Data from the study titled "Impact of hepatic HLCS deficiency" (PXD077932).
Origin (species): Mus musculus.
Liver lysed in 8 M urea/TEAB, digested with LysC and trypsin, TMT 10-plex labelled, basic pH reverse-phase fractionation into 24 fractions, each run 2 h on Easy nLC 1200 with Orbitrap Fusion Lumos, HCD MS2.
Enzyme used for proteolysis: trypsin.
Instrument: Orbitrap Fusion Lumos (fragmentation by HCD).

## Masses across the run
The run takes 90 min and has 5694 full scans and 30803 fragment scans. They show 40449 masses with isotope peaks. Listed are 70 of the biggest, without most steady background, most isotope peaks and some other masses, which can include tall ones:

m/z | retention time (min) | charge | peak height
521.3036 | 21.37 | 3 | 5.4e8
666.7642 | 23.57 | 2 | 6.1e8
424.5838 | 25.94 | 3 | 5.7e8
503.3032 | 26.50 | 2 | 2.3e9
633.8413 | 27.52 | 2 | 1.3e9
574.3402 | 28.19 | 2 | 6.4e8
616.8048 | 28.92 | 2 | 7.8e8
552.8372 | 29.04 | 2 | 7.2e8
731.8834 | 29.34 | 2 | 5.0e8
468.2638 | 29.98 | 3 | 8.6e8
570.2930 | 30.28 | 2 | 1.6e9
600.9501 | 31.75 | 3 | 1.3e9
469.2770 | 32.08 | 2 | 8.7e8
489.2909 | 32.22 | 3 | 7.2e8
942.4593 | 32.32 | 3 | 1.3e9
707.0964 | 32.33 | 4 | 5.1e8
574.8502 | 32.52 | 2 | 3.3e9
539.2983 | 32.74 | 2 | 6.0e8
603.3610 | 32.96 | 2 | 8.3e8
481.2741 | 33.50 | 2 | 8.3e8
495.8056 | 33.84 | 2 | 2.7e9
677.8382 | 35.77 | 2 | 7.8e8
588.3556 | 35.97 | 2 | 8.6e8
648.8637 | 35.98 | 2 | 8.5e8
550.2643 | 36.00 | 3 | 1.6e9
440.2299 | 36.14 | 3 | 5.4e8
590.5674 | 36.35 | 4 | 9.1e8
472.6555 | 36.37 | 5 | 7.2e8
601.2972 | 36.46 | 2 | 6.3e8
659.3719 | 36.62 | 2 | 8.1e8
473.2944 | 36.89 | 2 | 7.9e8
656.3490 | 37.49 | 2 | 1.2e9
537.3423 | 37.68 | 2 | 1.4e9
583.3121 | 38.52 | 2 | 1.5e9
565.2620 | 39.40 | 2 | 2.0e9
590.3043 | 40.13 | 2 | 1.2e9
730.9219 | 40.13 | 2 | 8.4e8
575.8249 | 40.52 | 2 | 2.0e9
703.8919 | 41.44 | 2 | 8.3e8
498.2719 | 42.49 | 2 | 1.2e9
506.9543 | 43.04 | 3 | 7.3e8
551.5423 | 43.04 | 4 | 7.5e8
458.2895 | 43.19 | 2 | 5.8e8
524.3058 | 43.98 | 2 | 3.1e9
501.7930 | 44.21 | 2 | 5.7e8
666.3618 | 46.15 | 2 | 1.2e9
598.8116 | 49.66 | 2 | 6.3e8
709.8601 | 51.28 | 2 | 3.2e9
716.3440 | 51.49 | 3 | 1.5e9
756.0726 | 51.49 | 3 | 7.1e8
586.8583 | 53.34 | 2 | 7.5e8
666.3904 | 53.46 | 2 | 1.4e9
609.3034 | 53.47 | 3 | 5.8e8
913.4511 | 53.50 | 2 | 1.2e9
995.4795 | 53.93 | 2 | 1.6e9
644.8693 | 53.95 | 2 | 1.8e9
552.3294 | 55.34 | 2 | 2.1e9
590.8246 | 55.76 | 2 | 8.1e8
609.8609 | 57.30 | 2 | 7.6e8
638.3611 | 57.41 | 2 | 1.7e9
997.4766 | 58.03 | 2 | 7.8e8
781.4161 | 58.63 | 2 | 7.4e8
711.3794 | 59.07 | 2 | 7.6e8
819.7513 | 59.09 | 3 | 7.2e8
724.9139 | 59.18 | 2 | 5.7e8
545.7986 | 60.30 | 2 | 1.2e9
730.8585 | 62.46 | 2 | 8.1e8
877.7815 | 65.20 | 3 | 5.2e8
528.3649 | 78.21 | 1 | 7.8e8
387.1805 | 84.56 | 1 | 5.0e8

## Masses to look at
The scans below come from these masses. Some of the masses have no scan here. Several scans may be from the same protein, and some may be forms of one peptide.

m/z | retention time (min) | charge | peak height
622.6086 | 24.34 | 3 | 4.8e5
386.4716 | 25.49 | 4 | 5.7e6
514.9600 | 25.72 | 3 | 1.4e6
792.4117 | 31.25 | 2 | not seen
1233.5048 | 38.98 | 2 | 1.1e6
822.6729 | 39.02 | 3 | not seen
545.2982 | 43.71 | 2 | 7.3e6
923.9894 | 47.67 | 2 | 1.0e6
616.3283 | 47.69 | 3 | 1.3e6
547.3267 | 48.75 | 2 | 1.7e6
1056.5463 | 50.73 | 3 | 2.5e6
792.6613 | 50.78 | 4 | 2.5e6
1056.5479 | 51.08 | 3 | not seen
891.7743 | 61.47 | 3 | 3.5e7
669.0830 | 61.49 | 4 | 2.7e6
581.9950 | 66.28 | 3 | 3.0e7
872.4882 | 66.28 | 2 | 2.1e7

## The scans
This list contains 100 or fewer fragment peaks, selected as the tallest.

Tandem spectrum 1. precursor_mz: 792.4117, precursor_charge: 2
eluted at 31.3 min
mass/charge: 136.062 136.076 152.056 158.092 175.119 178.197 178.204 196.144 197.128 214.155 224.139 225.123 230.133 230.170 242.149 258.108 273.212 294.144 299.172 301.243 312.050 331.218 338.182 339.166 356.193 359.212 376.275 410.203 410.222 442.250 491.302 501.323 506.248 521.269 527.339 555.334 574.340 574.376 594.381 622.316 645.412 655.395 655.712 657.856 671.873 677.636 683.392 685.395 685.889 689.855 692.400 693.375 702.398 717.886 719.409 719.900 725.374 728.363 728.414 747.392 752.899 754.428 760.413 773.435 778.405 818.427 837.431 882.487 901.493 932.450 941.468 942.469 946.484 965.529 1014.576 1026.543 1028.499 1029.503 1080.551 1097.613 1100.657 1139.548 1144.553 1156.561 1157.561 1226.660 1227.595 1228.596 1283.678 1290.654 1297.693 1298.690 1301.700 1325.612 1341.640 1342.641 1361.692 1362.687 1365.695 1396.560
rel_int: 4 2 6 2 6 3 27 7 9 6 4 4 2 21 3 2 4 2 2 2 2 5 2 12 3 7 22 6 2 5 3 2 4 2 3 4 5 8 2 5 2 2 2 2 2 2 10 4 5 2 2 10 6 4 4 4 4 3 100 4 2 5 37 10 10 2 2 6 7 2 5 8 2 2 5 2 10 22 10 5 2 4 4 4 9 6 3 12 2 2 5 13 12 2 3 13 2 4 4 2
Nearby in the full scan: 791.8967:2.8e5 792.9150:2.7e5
Labelled peaks: 376.275: y1; 491.302: y2; 837.431: y5; 359.212: b1; 506.248: b2; 747.392: b4; 818.427: b5; 946.484: b6; 574.340: y3-CH4SO; 702.398: y4-CH4SO; 773.435: y5-CH4SO; 901.493: y6-CH4SO; 1014.576: y7-CH4SO; 442.250: b2-CH4SO; 555.334: b3-CH4SO; 683.392: b4-CH4SO; 754.428: b5-CH4SO; 882.487: b6-CH4SO; 1144.553: b8-CH4SO; 331.218: a1; 760.413: prec-CH4SO 2+; 230.170: whole tag
Best hit: [+229.1629]-EM[+15.9949]LQAQM[+15.9949]DK[+229.1629] - 0.90
From: Stalled ribosome sensor GCN1 (Gcn1, E9PVA8)

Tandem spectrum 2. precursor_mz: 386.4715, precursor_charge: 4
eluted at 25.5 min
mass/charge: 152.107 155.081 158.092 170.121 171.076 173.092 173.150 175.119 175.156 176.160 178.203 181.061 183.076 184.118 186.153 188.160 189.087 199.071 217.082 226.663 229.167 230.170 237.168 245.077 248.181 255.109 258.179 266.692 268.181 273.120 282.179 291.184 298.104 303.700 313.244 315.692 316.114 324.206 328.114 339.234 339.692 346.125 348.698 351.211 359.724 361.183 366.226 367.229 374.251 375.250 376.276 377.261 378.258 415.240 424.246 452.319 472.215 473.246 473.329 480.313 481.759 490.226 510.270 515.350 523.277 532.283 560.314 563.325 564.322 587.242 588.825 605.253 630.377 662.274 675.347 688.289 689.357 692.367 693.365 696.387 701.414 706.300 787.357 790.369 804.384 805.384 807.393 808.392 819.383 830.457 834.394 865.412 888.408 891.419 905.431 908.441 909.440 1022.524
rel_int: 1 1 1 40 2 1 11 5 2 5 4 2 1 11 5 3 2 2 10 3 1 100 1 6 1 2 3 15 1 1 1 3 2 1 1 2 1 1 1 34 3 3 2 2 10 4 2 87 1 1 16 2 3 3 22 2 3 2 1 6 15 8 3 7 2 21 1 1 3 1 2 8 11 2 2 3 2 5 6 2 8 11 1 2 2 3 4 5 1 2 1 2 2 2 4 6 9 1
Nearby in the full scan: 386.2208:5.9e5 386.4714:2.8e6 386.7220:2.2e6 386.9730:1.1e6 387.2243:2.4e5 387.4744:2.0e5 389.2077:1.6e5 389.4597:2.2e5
Labelled peaks: 376.276: y1; 266.692: y2 2+; 324.206: y3 2+; 359.724: y4 2+; 424.246: y5 2+; 481.759: y6 2+; 532.283: y7 2+; 588.825: y8 2+; 367.229: b1; 184.118: b1 2+; 480.313: b2; 291.184: b3 2+; 696.387: b4; 348.698: b4 2+; 515.350: y2-NH3; 258.179: y2-NH3 2+; 630.377: y3-NH3; 315.692: y3-NH3 2+; 701.414: y4-NH3; 351.211: y4-NH3 2+; 830.457: y5-NH3; 415.240: y5-H2O 2+; 473.246: y6-NH3 2+; 523.277: y7-H2O 2+; 282.179: b3-H2O 2+; 339.692: b4-H2O 2+; 339.234: a1; 452.319: a2; 189.087: TD-CO internal; 199.071: TD-H2O internal; 217.082: TD internal; 245.077: DE internal; 298.104: DEA-H2O internal; 316.114: DEA internal; 328.114: TDE-H2O internal; 346.125: TDE internal; 472.215: EADR internal; 230.170: whole tag
Best hit: [+229.1629]-HITDEADRK[+229.1629] - 0.99
From: Tropomyosin alpha-4 chain (Tpm4, Q6IRU2)

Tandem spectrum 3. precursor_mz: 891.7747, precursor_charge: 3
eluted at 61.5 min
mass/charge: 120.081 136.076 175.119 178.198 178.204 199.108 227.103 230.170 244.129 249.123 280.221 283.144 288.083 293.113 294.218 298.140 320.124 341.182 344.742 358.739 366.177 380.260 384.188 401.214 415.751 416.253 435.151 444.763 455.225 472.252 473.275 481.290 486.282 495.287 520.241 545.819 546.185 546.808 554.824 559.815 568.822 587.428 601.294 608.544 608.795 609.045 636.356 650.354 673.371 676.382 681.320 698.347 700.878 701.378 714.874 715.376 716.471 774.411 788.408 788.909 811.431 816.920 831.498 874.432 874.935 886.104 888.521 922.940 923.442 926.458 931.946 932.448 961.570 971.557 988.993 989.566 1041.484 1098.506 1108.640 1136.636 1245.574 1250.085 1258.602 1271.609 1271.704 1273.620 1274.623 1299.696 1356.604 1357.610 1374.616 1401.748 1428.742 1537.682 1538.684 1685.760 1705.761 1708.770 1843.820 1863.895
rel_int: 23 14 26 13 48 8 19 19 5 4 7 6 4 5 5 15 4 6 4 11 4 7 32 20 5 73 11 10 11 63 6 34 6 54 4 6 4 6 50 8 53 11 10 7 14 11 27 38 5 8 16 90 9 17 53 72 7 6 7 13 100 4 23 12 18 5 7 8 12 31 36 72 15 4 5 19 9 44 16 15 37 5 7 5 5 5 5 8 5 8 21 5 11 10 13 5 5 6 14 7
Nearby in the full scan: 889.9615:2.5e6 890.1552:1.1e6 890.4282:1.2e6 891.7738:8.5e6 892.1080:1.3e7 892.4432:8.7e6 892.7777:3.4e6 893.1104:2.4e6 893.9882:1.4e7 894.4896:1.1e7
Labelled peaks: 175.119: y1; 401.214: y3; 472.252: y4; 601.294: y5; 698.347: y6; 811.431: y7; 926.458: y8; 1041.484: y9; 1098.506: y10; 1245.574: y11; 1374.616: y12; 1537.682: y13; 587.428: b1; 294.218: b1 2+; 716.471: b2; 358.739: b2 2+; 831.498: b3; 416.253: b3 2+; 888.521: b4; 444.763: b4 2+; 989.566: b5; 495.287: b5 2+; 1136.636: b6; 568.822: b6 2+; 1299.696: b7; 650.354: b7 2+; 1428.742: b8; 714.874: b8 2+; 788.408: b9 2+; 816.920: b10 2+; 874.432: b11 2+; 931.946: b12 2+; 384.188: y3-NH3; 455.225: y4-NH3; 681.320: y6-NH3; 1356.604: y12-H2O; 971.557: b5-H2O; 486.282: b5-H2O 2+; 559.815: b6-H2O 2+; 922.940: b12-H2O 2+; 961.570: a5; 1108.640: a6; 1271.704: a7; 886.104: prec-NH3 3+; 199.108: PE-CO internal; 227.103: PE internal; 249.123: TF internal; 288.083: GDD internal; 293.113: YE internal; 298.140: PEA internal; 320.124: FGD internal; 435.151: FGDD internal; 120.081: immonium F; 136.076: immonium Y; 230.170: whole tag; 715.376: b8 2+ isotope; 788.909: b9 2+ isotope; 874.935: b11 2+ isotope; 923.442: b12-H2O 2+ isotope; 932.448: b12 2+ isotope; 1357.610: y12-H2O isotope; 1538.684: y13 isotope
Best hit: [+229.1629]-K[+229.1629]EDGTFYEFGDDIPEAPER - 0.99
From: Asparagine--tRNA ligase, cytoplasmic (Nars1, Q8BP47)

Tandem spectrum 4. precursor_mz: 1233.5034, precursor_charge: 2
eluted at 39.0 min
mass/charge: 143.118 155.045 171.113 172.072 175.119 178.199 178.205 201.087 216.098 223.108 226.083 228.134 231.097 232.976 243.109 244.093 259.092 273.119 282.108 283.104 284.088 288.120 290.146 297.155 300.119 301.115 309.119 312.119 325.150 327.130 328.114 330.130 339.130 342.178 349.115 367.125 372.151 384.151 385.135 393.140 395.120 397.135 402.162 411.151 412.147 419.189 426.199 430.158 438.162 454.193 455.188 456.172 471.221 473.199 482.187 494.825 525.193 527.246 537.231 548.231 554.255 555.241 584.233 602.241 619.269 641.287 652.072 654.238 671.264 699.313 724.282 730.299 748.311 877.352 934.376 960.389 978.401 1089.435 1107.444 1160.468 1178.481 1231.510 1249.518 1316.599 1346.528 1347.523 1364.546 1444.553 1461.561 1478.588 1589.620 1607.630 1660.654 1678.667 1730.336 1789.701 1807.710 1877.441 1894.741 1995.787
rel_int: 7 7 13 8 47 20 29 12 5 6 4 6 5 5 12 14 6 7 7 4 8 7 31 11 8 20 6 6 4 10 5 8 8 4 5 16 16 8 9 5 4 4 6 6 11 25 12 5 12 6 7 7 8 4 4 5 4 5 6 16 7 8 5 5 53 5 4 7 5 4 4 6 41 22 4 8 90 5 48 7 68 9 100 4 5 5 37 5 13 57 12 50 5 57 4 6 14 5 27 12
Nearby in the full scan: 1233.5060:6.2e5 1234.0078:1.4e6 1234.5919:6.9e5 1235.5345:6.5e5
Labelled peaks: 175.119: y1; 290.146: y2; 419.189: y3; 548.231: y4; 619.269: y5; 748.311: y6; 877.352: y7; 978.401: y8; 1107.444: y9; 1178.481: y10; 1249.518: y11; 1364.546: y12; 1478.588: y13; 1607.630: y14; 1678.667: y15; 1807.710: y16; 1894.741: y17; 1995.787: y18; 171.113: b2; 228.134: b3; 342.178: b4; 471.221: b5; 273.119: y2-NH3; 402.162: y3-NH3; 602.241: y5-NH3; 730.299: y6-H2O; 960.389: y8-H2O; 1089.435: y9-H2O; 1160.468: y10-H2O; 1231.510: y11-H2O; 1346.528: y12-H2O; 1347.523: y12-NH3; 1461.561: y13-NH3; 1589.620: y14-H2O; 1660.654: y15-H2O; 1789.701: y16-H2O; 325.150: b4-NH3; 454.193: b5-NH3; 554.255: b6-H2O; 555.241: b6-NH3; 641.287: b7-H2O; 143.118: a2; 172.072: GN internal; 201.087: EA internal; 216.098: NE-CO internal; 226.083: NE-H2O internal; 231.097: ET internal; 243.109: AGN internal; 244.093: NE internal; 259.092: EE internal; 283.104: GNE-H2O internal; 288.120: SEA internal; 301.115: GNE internal; 312.119: EAE-H2O internal; 330.130: EAE internal; 372.151: AGNE internal; 430.158: AEND internal
Best hit: VAGNETSEAENDAAETEEAEEDR - 0.99
From: Thyroid hormone-inducible hepatic protein (Thrsp, Q62264)

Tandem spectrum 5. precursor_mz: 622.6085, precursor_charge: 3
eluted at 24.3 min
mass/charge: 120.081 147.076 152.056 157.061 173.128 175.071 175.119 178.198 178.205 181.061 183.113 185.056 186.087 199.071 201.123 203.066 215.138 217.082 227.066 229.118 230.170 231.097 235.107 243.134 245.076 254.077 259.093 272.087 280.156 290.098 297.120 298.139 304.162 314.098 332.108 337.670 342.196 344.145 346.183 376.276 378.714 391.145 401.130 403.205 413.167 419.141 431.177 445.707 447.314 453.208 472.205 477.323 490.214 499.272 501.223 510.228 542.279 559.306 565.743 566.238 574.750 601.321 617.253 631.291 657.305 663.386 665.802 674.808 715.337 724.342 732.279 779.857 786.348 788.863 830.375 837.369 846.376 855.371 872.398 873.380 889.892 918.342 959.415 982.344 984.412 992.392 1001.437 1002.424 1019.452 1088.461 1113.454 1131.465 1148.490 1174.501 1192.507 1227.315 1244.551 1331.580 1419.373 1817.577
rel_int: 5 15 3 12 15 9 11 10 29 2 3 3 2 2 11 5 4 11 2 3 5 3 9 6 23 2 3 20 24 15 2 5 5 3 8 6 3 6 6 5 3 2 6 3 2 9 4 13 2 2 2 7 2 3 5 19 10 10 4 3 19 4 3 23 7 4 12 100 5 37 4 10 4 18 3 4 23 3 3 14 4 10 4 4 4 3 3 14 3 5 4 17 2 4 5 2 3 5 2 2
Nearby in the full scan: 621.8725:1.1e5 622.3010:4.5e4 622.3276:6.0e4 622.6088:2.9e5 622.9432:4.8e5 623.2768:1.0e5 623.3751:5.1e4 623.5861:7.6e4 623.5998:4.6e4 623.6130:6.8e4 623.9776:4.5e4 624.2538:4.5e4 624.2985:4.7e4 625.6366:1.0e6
Labelled peaks: 175.119: y1; 346.183: y3; 559.306: y5; 280.156: y5 2+; 337.670: y6 2+; 445.707: y8 2+; 1019.452: y9; 510.228: y9 2+; 1148.490: y10; 574.750: y10 2+; 631.291: y11 2+; 674.808: y12 2+; 724.342: y13 2+; 788.863: y14 2+; 846.376: y15 2+; 889.892: y16 2+; 175.071: b2; 290.098: b3; 419.141: b4; 243.134: y4-NH3 2+; 542.279: y5-NH3; 657.305: y6-NH3; 786.348: y7-NH3; 872.398: y8-H2O; 873.380: y8-NH3; 1001.437: y9-H2O; 1002.424: y9-NH3; 501.223: y9-H2O 2+; 1131.465: y10-NH3; 565.743: y10-H2O 2+; 566.238: y10-NH3 2+; 1244.551: y11-NH3; 1331.580: y12-NH3; 665.802: y12-H2O 2+; 715.337: y13-H2O 2+; 779.857: y14-H2O 2+; 837.369: y15-H2O 2+; 157.061: b2-H2O; 272.087: b3-H2O; 401.130: b4-H2O; 147.076: a2; 391.145: a4; 173.128: SL-CO internal; 183.113: SL-H2O internal; 185.056: SD-H2O internal; 199.071: ES-H2O internal; 201.123: SL internal; 203.066: SD internal; 217.082: ES internal; 227.066: DE-H2O internal; 229.118: EV internal; 231.097: EE-CO internal; 245.076: DE internal; 259.093: EE internal; 314.098: SDE-H2O internal; 332.108: SDE internal; 344.145: DEV internal; 431.177: SDEV internal
Best hit: SSDEVSLEESEDGRGNR - 0.99
From: FERM, ARHGEF and pleckstrin domain-containing protein 2 (Farp2, Q91VS8)

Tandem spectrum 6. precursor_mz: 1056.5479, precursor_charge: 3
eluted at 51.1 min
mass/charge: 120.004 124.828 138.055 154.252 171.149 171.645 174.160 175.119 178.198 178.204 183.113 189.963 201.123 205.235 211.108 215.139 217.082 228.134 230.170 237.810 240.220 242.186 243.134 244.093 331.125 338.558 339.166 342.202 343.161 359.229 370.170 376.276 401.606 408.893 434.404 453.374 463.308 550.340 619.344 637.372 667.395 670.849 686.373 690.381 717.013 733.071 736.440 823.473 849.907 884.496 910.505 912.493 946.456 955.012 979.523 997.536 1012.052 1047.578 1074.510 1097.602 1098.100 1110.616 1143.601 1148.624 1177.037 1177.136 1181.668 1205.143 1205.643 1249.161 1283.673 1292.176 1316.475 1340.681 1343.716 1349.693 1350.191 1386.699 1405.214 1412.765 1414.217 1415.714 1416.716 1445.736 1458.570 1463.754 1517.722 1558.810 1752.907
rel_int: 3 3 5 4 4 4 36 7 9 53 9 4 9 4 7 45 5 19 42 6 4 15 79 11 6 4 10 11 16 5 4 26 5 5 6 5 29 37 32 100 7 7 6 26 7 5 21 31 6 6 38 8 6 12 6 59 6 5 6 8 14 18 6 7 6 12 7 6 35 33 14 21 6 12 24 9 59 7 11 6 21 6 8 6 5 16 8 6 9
Labelled peaks: 376.276: y1; 463.308: y2; 550.340: y3; 637.372: y4; 736.440: y5; 823.473: y6; 910.505: y7; 997.536: y8; 1110.616: y9; 1181.668: y10; 1752.907: y16; 955.012: y17 2+; 1097.602: y20 2+; 1205.143: y23 2+; 1292.176: y25 2+; 1349.693: y26 2+; 243.134: b2; 342.202: b3; 1415.714: b14; 979.523: y8-H2O; 1283.673: y25-NH3 2+; 1340.681: y26-H2O 2+; 1405.214: y27-NH3 2+; 215.139: a2; 183.113: LS-H2O internal; 201.123: LS internal; 228.134: VQ internal; 244.093: QD internal; 331.125: QDS internal; 343.161: VQD internal; 230.170: whole tag; 1098.100: y20 2+ isotope; 1416.716: b14 isotope
Best hit: IEVQDSSGGTTALRPSASTQALSSSVSSSK[+229.1629] - 0.99
From: DNA damage-binding protein 1 (Ddb1, Q3U1J4)

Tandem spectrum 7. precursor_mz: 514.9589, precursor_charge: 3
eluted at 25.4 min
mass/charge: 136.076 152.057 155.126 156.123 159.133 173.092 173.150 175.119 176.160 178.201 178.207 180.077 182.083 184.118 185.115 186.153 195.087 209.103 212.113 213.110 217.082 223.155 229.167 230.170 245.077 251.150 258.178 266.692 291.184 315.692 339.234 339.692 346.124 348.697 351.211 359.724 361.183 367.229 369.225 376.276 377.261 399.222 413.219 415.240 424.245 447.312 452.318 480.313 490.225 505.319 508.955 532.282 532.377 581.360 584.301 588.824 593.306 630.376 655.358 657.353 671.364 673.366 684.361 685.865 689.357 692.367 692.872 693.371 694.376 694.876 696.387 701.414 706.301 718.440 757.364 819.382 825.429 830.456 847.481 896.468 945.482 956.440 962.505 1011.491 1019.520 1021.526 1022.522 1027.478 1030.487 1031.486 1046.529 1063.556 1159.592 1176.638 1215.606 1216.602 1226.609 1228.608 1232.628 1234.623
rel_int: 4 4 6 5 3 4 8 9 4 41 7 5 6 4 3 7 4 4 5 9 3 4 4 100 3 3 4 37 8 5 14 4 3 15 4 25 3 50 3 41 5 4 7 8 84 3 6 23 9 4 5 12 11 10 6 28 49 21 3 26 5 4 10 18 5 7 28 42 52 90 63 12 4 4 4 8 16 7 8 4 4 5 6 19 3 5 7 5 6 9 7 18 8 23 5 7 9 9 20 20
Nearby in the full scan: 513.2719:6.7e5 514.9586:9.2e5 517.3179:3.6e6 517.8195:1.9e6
The same neutral mass as scan 2, in a different charge state and at about the same time. Recurring here: that scan's b4, b4 2+, y1, y2 2+, y4 2+, y5 2+, y7 2+ and y8 2+.
Labelled peaks: 376.276: y1; 532.377: y2; 266.692: y2 2+; 718.440: y4; 359.724: y4 2+; 847.481: y5; 424.245: y5 2+; 962.505: y6; 1063.556: y7; 532.282: y7 2+; 1176.638: y8; 588.824: y8 2+; 367.229: b1; 184.118: b1 2+; 480.313: b2; 581.360: b3; 291.184: b3 2+; 696.387: b4; 348.697: b4 2+; 825.429: b5; 413.219: b5 2+; 896.468: b6; 1011.491: b7; 584.301: b8 2+; 258.178: y2-NH3 2+; 630.376: y3-NH3; 315.692: y3-NH3 2+; 701.414: y4-NH3; 351.211: y4-NH3 2+; 830.456: y5-NH3; 415.240: y5-H2O 2+; 945.482: y6-NH3; 1046.529: y7-NH3; 339.692: b4-H2O 2+; 339.234: a1; 452.318: a2; 508.955: prec-H2O 3+; 217.082: TD internal; 245.077: DE internal; 346.124: TDE internal; 230.170: whole tag
Best hit: [+229.1629]-HITDEADRK[+229.1629] - 0.99
From: Tropomyosin alpha-4 chain (Tpm4, Q6IRU2)

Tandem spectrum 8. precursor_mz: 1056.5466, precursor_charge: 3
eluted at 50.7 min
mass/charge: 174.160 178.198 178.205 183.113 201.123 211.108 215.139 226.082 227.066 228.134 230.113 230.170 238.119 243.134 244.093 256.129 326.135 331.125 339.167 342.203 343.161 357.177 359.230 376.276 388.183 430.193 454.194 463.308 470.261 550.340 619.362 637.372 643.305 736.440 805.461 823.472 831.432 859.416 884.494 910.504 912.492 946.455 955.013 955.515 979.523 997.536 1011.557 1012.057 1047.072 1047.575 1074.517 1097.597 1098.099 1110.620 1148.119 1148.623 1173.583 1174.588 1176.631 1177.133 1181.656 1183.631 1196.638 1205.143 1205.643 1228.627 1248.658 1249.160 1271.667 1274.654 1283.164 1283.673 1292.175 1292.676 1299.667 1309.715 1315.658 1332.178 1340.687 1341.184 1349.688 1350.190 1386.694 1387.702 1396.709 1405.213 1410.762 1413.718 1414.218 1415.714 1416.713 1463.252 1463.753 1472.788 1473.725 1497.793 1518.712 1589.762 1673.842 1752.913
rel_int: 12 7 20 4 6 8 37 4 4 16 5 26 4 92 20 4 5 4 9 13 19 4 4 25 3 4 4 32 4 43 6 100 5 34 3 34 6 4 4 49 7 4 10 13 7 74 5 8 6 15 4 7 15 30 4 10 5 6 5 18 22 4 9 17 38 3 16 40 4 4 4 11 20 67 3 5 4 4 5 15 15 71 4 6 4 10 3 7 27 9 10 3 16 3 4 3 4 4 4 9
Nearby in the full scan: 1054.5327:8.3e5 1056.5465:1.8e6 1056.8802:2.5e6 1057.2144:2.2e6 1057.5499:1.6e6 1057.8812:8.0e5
The same precursor as scan 6 and at about the same time. The peaks in common include that scan's y9, y10, y16, y17 2+, y20 2+, y23 2+, y25 2+ and y26 2+.
Labelled peaks: 376.276: y1; 463.308: y2; 550.340: y3; 637.372: y4; 736.440: y5; 823.472: y6; 910.504: y7; 997.536: y8; 1110.620: y9; 1181.656: y10; 1309.715: y11; 1410.762: y12; 1497.793: y13; 1752.913: y16; 955.013: y17 2+; 1011.557: y18 2+; 1047.072: y19 2+; 1097.597: y20 2+; 1148.119: y21 2+; 1176.631: y22 2+; 1205.143: y23 2+; 1248.658: y24 2+; 1292.175: y25 2+; 1349.688: y26 2+; 1413.718: y27 2+; 1463.252: y28 2+; 243.134: b2; 342.203: b3; 470.261: b4; 1415.714: b14; 619.362: y4-H2O; 805.461: y6-H2O; 979.523: y8-H2O; 1196.638: y23-NH3 2+; 1283.164: y25-H2O 2+; 1283.673: y25-NH3 2+; 1340.687: y26-H2O 2+; 1341.184: y26-NH3 2+; 1405.213: y27-NH3 2+; 215.139: a2; 183.113: LS-H2O internal; 201.123: LS internal; 228.134: VQ internal; 230.113: TQ internal; 238.119: PSA-H2O internal; 244.093: QD internal; 256.129: PSA internal; 331.125: QDS internal; 339.167: EVQ-H2O internal; 343.161: VQD internal; 357.177: EVQ internal; 388.183: ASTQ internal; 430.193: VQDS internal; 230.170: whole tag; 955.515: y17 2+ isotope; 1012.057: y18 2+ isotope; 1098.099: y20 2+ isotope; 1148.623: y21 2+ isotope; 1205.643: y23 2+ isotope; 1249.160: y24 2+ isotope; 1416.713: b14 isotope
Best hit: IEVQDSSGGTTALRPSASTQALSSSVSSSK[+229.1629] - 0.99
From: DNA damage-binding protein 1 (Ddb1, Q3U1J4)

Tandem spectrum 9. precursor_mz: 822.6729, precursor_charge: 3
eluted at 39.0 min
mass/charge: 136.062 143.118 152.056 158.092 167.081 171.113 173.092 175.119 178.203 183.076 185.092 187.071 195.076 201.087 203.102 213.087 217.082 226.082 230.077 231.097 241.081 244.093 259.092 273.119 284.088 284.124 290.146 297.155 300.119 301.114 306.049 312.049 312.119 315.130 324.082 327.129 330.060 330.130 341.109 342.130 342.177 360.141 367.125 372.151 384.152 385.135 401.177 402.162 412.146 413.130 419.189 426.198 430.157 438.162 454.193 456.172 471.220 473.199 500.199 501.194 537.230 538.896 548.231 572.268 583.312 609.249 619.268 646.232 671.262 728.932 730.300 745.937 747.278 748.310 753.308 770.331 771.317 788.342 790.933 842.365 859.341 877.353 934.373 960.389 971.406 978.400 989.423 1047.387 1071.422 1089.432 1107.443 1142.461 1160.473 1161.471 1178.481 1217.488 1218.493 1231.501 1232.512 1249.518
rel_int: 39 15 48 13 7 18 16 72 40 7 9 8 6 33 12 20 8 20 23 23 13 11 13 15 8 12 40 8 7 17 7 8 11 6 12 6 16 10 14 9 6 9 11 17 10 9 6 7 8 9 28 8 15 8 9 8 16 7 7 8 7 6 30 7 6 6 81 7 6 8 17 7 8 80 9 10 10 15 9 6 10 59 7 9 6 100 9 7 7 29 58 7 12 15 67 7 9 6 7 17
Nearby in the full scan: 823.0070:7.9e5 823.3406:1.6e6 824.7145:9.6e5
The same neutral mass as scan 4, at another charge and at about the same time. Shared peaks include scan 4's y4, y5, y6, y7, y8, y9, y10 and y11.
Labelled peaks: 175.119: y1; 290.146: y2; 419.189: y3; 548.231: y4; 619.268: y5; 748.310: y6; 877.353: y7; 978.400: y8; 1107.443: y9; 1178.481: y10; 1249.518: y11; 171.113: b2; 342.177: b4; 471.220: b5; 572.268: b6; 788.342: b8; 1217.488: b12; 158.092: y1-NH3; 273.119: y2-NH3; 401.177: y3-H2O; 402.162: y3-NH3; 730.300: y6-H2O; 859.341: y7-H2O; 960.389: y8-H2O; 1089.432: y9-H2O; 1160.473: y10-H2O; 1231.501: y11-H2O; 454.193: b5-NH3; 770.331: b8-H2O; 771.317: b8-NH3; 143.118: a2; 173.092: EA-CO internal; 183.076: EA-H2O internal; 187.071: DA internal; 201.087: EA internal; 203.102: ET-CO internal; 213.087: ET-H2O internal; 217.082: SE internal; 226.082: NE-H2O internal; 230.077: ND internal; 231.097: ET internal; 241.081: EE-H2O internal; 244.093: NE internal; 259.092: EE internal; 301.114: GNE internal; 312.119: EAE-H2O internal; 315.130: AEN internal; 330.130: EAE internal; 342.130: ETE-H2O internal; 360.141: ETE internal; 372.151: AGNE internal; 430.157: AEND internal; 1161.471: y10-H2O isotope; 1218.493: b12 isotope; 1232.512: y11-H2O isotope
Best hit: VAGNETSEAENDAAETEEAEEDR - 0.99
From: Thyroid hormone-inducible hepatic protein (Thrsp, Q62264)

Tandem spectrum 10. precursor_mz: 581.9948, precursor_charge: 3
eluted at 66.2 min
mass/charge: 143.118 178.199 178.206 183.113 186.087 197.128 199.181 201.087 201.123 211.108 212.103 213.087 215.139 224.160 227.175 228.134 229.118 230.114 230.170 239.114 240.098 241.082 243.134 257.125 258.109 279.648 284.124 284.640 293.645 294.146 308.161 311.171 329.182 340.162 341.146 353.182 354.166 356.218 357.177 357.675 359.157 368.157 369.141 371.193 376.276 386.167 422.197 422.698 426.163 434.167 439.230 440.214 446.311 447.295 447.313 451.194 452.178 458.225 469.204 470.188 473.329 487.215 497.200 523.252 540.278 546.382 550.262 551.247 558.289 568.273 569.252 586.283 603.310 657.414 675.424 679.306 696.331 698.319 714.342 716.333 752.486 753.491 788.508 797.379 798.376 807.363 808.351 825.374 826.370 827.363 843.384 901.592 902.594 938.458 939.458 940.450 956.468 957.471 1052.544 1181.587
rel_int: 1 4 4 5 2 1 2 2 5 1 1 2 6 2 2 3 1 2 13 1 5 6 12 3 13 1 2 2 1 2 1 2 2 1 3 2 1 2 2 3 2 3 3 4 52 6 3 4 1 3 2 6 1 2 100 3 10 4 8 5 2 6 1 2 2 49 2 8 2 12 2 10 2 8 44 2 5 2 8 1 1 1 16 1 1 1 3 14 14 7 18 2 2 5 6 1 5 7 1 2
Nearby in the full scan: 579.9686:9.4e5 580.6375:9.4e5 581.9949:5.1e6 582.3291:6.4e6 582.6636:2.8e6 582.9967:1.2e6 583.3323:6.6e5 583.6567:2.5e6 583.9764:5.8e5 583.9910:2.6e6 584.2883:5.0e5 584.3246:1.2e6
Labelled peaks: 376.276: y1; 447.313: y2; 224.160: y2 2+; 546.382: y3; 675.424: y4; 788.508: y5; 901.592: y6; 186.087: b2; 257.125: b3; 386.167: b4; 487.215: b5; 586.283: b6; 714.342: b7; 843.384: b8; 956.468: b9; 657.414: y4-H2O; 239.114: b3-H2O; 240.098: b3-NH3; 368.157: b4-H2O; 369.141: b4-NH3; 469.204: b5-H2O; 470.188: b5-NH3; 568.273: b6-H2O; 569.252: b6-NH3; 696.331: b7-H2O; 825.374: b8-H2O; 938.458: b9-H2O; 558.289: a6; 183.113: TV-H2O internal; 199.181: LL-CO internal; 201.087: AE internal; 201.123: TV internal; 211.108: EV-H2O internal; 215.139: EL-CO internal; 227.175: LL internal; 228.134: VQ internal; 229.118: EV internal; 230.114: QE-CO internal; 243.134: EL internal; 258.109: QE internal; 311.171: TVQ-H2O internal; 329.182: TVQ internal; 353.182: QEL-H2O internal; 356.218: ELL internal; 357.177: VQE internal; 359.157: GAET internal; 371.193: QEL internal; 458.225: ETVQ internal; 230.170: whole tag; 826.370: b8-H2O isotope; 902.594: y6 isotope; 939.458: b9-H2O isotope
Best hit: QGAETVQELLEVAK[+229.1629] - 0.99
From: Ectonucleoside triphosphate diphosphohydrolase 5 (Entpd5, Q9WUZ9)

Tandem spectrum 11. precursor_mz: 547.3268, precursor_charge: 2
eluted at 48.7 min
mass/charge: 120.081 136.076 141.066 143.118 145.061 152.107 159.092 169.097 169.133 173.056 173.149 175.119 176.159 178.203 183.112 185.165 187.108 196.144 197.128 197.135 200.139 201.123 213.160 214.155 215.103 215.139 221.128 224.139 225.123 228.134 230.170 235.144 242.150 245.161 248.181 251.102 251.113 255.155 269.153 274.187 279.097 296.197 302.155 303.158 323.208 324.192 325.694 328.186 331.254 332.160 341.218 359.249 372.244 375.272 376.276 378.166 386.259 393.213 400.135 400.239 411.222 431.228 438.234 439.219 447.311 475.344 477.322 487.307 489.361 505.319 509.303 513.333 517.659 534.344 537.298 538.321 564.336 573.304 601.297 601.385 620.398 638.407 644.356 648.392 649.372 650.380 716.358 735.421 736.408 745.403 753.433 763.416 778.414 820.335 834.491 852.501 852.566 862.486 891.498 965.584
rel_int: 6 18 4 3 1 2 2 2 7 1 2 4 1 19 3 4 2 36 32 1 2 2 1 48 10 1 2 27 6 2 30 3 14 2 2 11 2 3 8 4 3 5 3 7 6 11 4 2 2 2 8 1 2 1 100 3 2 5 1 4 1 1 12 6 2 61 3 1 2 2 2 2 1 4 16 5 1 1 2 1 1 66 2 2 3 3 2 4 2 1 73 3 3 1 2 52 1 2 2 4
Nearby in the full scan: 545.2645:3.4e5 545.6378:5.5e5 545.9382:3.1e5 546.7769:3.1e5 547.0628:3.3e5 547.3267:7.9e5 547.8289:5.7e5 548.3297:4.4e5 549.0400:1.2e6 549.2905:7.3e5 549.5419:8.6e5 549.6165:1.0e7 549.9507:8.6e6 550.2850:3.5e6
Labelled peaks: 376.276: y1; 475.344: y2; 638.407: y3; 753.433: y4; 852.501: y5; 965.584: y6; 242.150: b2; 341.218: b3; 359.249: y1-NH3; 620.398: y3-H2O; 735.421: y4-H2O; 736.408: y4-NH3; 834.491: y5-H2O; 224.139: b2-H2O; 225.123: b2-NH3; 323.208: b3-H2O; 324.192: b3-NH3; 438.234: b4-H2O; 439.219: b4-NH3; 601.297: b5-H2O; 214.155: a2; 538.321: prec-H2O 2+; 185.165: LV-CO internal; 187.108: VD-CO internal; 213.160: LV internal; 215.103: VD internal; 251.102: DY-CO internal; 279.097: DY internal; 328.186: LVD internal; 378.166: VDY internal; 136.076: immonium Y; 230.170: whole tag
Best hit: QLVDYVK[+229.1629] - 0.99
From: FERM, ARHGEF and pleckstrin domain-containing protein 2 (Farp2, Q91VS8)

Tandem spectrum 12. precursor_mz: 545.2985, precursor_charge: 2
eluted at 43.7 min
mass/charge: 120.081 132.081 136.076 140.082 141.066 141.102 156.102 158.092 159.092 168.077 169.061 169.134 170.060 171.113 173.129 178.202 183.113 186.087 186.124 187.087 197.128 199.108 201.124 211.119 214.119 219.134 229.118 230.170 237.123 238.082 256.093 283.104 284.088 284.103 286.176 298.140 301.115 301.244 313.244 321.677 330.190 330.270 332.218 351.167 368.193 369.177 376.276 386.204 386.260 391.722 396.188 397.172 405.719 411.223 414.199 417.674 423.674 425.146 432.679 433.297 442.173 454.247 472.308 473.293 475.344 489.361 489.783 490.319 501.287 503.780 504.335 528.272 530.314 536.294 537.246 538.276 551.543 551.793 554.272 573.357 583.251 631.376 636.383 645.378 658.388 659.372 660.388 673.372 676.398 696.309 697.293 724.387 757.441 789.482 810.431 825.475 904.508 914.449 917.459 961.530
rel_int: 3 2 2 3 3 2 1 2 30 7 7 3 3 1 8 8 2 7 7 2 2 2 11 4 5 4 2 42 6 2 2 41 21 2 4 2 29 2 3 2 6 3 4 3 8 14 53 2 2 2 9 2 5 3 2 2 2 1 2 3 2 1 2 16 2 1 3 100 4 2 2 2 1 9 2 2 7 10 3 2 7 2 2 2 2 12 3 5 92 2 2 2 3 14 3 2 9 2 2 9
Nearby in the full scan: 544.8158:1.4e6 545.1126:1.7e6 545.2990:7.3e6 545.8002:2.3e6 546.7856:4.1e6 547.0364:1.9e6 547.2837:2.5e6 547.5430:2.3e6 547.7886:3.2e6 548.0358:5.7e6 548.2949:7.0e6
Labelled peaks: 376.276: y1; 490.319: y2; 676.398: y3; 789.482: y4; 904.508: y5; 961.530: y6; 186.087: b2; 301.115: b3; 414.199: b4; 472.308: y2-H2O; 473.293: y2-NH3; 658.388: y3-H2O; 659.372: y3-NH3; 168.077: b2-H2O; 169.061: b2-NH3; 283.104: b3-H2O; 284.088: b3-NH3; 396.188: b4-H2O; 397.172: b4-NH3; 583.251: b5-NH3; 696.309: b6-H2O; 697.293: b6-NH3; 158.092: a2; 386.204: a4; 536.294: prec-H2O 2+; 201.124: DI-CO internal; 229.118: DI internal; 159.092: immonium W; 230.170: whole tag
Best hit: QGDIWNK[+229.1629] - 0.99
From: Stalled ribosome sensor GCN1 (Gcn1, E9PVA8)

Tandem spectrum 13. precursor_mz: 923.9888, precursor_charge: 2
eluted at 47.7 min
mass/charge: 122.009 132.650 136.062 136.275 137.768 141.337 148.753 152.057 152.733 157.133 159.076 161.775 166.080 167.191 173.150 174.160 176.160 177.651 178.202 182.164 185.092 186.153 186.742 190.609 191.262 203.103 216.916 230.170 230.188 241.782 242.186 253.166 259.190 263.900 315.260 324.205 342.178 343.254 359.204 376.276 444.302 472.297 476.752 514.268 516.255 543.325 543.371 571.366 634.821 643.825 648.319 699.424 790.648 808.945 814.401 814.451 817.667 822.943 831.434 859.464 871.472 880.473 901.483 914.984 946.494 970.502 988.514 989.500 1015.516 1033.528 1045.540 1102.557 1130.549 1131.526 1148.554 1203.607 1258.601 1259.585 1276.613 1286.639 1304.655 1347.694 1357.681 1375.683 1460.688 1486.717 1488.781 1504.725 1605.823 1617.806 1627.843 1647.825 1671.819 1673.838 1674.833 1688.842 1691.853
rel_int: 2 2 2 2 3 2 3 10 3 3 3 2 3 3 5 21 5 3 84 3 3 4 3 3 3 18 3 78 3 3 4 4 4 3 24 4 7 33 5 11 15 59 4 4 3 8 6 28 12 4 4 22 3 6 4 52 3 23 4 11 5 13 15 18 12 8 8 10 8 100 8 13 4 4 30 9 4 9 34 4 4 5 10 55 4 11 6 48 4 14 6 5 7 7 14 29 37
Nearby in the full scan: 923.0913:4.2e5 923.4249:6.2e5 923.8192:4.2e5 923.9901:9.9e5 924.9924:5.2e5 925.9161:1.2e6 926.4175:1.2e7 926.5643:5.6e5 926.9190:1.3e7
Labelled peaks: 203.103: y2; 359.204: y3; 543.325: y5; 859.464: y9; 946.494: y10; 1033.528: y11; 1148.554: y12; 1276.613: y13; 1504.725: y15; 343.254: b1; 472.297: b2; 571.366: b3; 699.424: b4; 814.451: b5; 901.483: b6; 988.514: b7; 1045.540: b8; 1102.557: b9; 1203.607: b10; 1304.655: b11; 1375.683: b12; 1488.781: b13; 822.943: b14 2+; 871.472: b15 2+; 185.092: y2-H2O; 342.178: y3-NH3; 1015.516: y11-H2O; 1130.549: y12-H2O; 1131.526: y12-NH3; 1258.601: y13-H2O; 1259.585: y13-NH3; 1486.717: y15-H2O; 970.502: b7-H2O; 1286.639: b11-H2O; 1357.681: b12-H2O; 1627.843: b14-NH3; 315.260: a1; 444.302: a2; 543.371: a3; 1347.694: a12; 914.984: prec-H2O 2+; 159.076: GT internal; 230.170: whole tag
Best hit: [+229.1629]-IEVQDSSGGTTALRPS - 0.99
From: DNA damage-binding protein 1 (Ddb1, Q3U1J4)

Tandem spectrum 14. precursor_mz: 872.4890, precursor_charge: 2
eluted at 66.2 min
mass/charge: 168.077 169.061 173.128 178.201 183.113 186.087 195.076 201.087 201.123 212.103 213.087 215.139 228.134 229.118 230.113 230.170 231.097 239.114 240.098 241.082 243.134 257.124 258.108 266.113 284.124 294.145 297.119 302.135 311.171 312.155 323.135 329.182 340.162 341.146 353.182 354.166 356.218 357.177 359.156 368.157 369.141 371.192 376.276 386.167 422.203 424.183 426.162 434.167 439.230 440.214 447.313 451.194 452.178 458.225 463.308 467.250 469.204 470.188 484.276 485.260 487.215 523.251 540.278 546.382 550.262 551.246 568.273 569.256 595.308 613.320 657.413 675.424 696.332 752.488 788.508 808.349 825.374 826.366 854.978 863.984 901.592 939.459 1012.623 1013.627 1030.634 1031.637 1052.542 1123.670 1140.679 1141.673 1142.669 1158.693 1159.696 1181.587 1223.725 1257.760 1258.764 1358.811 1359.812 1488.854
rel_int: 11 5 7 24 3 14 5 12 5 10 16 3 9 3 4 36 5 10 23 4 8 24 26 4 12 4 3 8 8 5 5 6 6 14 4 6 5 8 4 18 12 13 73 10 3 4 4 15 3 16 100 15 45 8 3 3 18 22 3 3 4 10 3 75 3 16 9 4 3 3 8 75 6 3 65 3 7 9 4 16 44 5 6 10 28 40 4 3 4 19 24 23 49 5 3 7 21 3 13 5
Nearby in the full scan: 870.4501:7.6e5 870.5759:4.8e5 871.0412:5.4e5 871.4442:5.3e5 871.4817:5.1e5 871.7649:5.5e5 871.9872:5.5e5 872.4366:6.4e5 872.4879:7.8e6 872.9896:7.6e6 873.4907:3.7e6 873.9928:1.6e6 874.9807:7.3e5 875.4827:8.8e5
The same neutral mass as scan 10, at another charge and at about the same time. Recurring here: scan 10's b4, b5, y1, y2, y3, y4, y5 and y6.
Labelled peaks: 376.276: y1; 447.313: y2; 546.382: y3; 675.424: y4; 788.508: y5; 901.592: y6; 1030.634: y7; 1158.693: y8; 1257.760: y9; 1358.811: y10; 186.087: b2; 257.124: b3; 386.167: b4; 487.215: b5; 657.413: y4-H2O; 1012.623: y7-H2O; 1140.679: y8-H2O; 1141.673: y8-NH3; 168.077: b2-H2O; 169.061: b2-NH3; 239.114: b3-H2O; 240.098: b3-NH3; 368.157: b4-H2O; 369.141: b4-NH3; 469.204: b5-H2O; 470.188: b5-NH3; 568.273: b6-H2O; 569.256: b6-NH3; 696.332: b7-H2O; 825.374: b8-H2O; 173.128: TV-CO internal; 183.113: TV-H2O internal; 201.087: AE internal; 201.123: TV internal; 213.087: ET-H2O internal; 215.139: EL-CO internal; 228.134: VQ internal; 229.118: EV internal; 230.113: QE-CO internal; 231.097: ET internal; 243.134: EL internal; 258.108: QE internal; 284.124: AET-H2O internal; 302.135: AET internal; 311.171: TVQ-H2O internal; 329.182: TVQ internal; 353.182: QEL-H2O internal; 356.218: ELL internal; 357.177: VQE internal; 359.156: GAET internal; 371.192: QEL internal; 458.225: ETVQ internal; 484.276: QELL internal; 485.260: ELLE internal; 230.170: whole tag; 1142.669: y8-NH3 isotope
Best hit: QGAETVQELLEVAK[+229.1629] - 0.99
From: Ectonucleoside triphosphate diphosphohydrolase 5 (Entpd5, Q9WUZ9)

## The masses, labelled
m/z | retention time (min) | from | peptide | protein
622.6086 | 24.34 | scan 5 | SSDEVSLEESEDGRGNR | Farp2
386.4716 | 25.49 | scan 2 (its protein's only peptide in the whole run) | [+229.1629]-HITDEADRK[+229.1629] | Tpm4 (rests on one peptide)
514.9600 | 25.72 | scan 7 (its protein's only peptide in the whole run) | [+229.1629]-HITDEADRK[+229.1629] | Tpm4 (rests on one peptide)
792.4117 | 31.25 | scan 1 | [+229.1629]-EM[+15.9949]LQAQM[+15.9949]DK[+229.1629] | Gcn1
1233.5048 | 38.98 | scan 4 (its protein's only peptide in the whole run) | VAGNETSEAENDAAETEEAEEDR | Thrsp (rests on one peptide)
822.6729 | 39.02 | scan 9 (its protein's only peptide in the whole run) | VAGNETSEAENDAAETEEAEEDR | Thrsp (rests on one peptide)
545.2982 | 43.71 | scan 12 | QGDIWNK[+229.1629] | Gcn1
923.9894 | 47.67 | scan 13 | [+229.1629]-IEVQDSSGGTTALRPS | Ddb1
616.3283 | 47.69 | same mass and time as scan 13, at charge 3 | [+229.1629]-IEVQDSSGGTTALRPS | Ddb1
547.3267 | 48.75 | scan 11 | QLVDYVK[+229.1629] | Farp2
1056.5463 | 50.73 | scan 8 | IEVQDSSGGTTALRPSASTQALSSSVSSSK[+229.1629] | Ddb1
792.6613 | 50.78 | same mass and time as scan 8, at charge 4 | IEVQDSSGGTTALRPSASTQALSSSVSSSK[+229.1629] | Ddb1
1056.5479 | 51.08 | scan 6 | IEVQDSSGGTTALRPSASTQALSSSVSSSK[+229.1629] | Ddb1
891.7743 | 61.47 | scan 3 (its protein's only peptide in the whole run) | [+229.1629]-K[+229.1629]EDGTFYEFGDDIPEAPER | Nars1 (rests on one peptide)
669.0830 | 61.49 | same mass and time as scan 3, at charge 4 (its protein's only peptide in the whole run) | [+229.1629]-K[+229.1629]EDGTFYEFGDDIPEAPER | Nars1 (rests on one peptide)
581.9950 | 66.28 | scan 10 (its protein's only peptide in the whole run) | QGAETVQELLEVAK[+229.1629] | Entpd5 (rests on one peptide)
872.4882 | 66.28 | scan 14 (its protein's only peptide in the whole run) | QGAETVQELLEVAK[+229.1629] | Entpd5 (rests on one peptide)

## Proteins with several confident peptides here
- Scans 1 and 12: 2 peptides of Stalled ribosome sensor GCN1 (Gcn1, E9PVA8). These scans cover residues 135-141 and 832-840 of its 2671 residues.
- Scans 5 and 11: 2 peptides of FERM, ARHGEF and pleckstrin domain-containing protein 2 (Farp2, Q91VS8). These scans cover residues 350-356 and 879-895 of its 1065 residues.
- Scans 6, 8 and 13: 2 peptides of DNA damage-binding protein 1 (Ddb1, Q3U1J4). These scans cover residues 740-769 of its 1140 residues.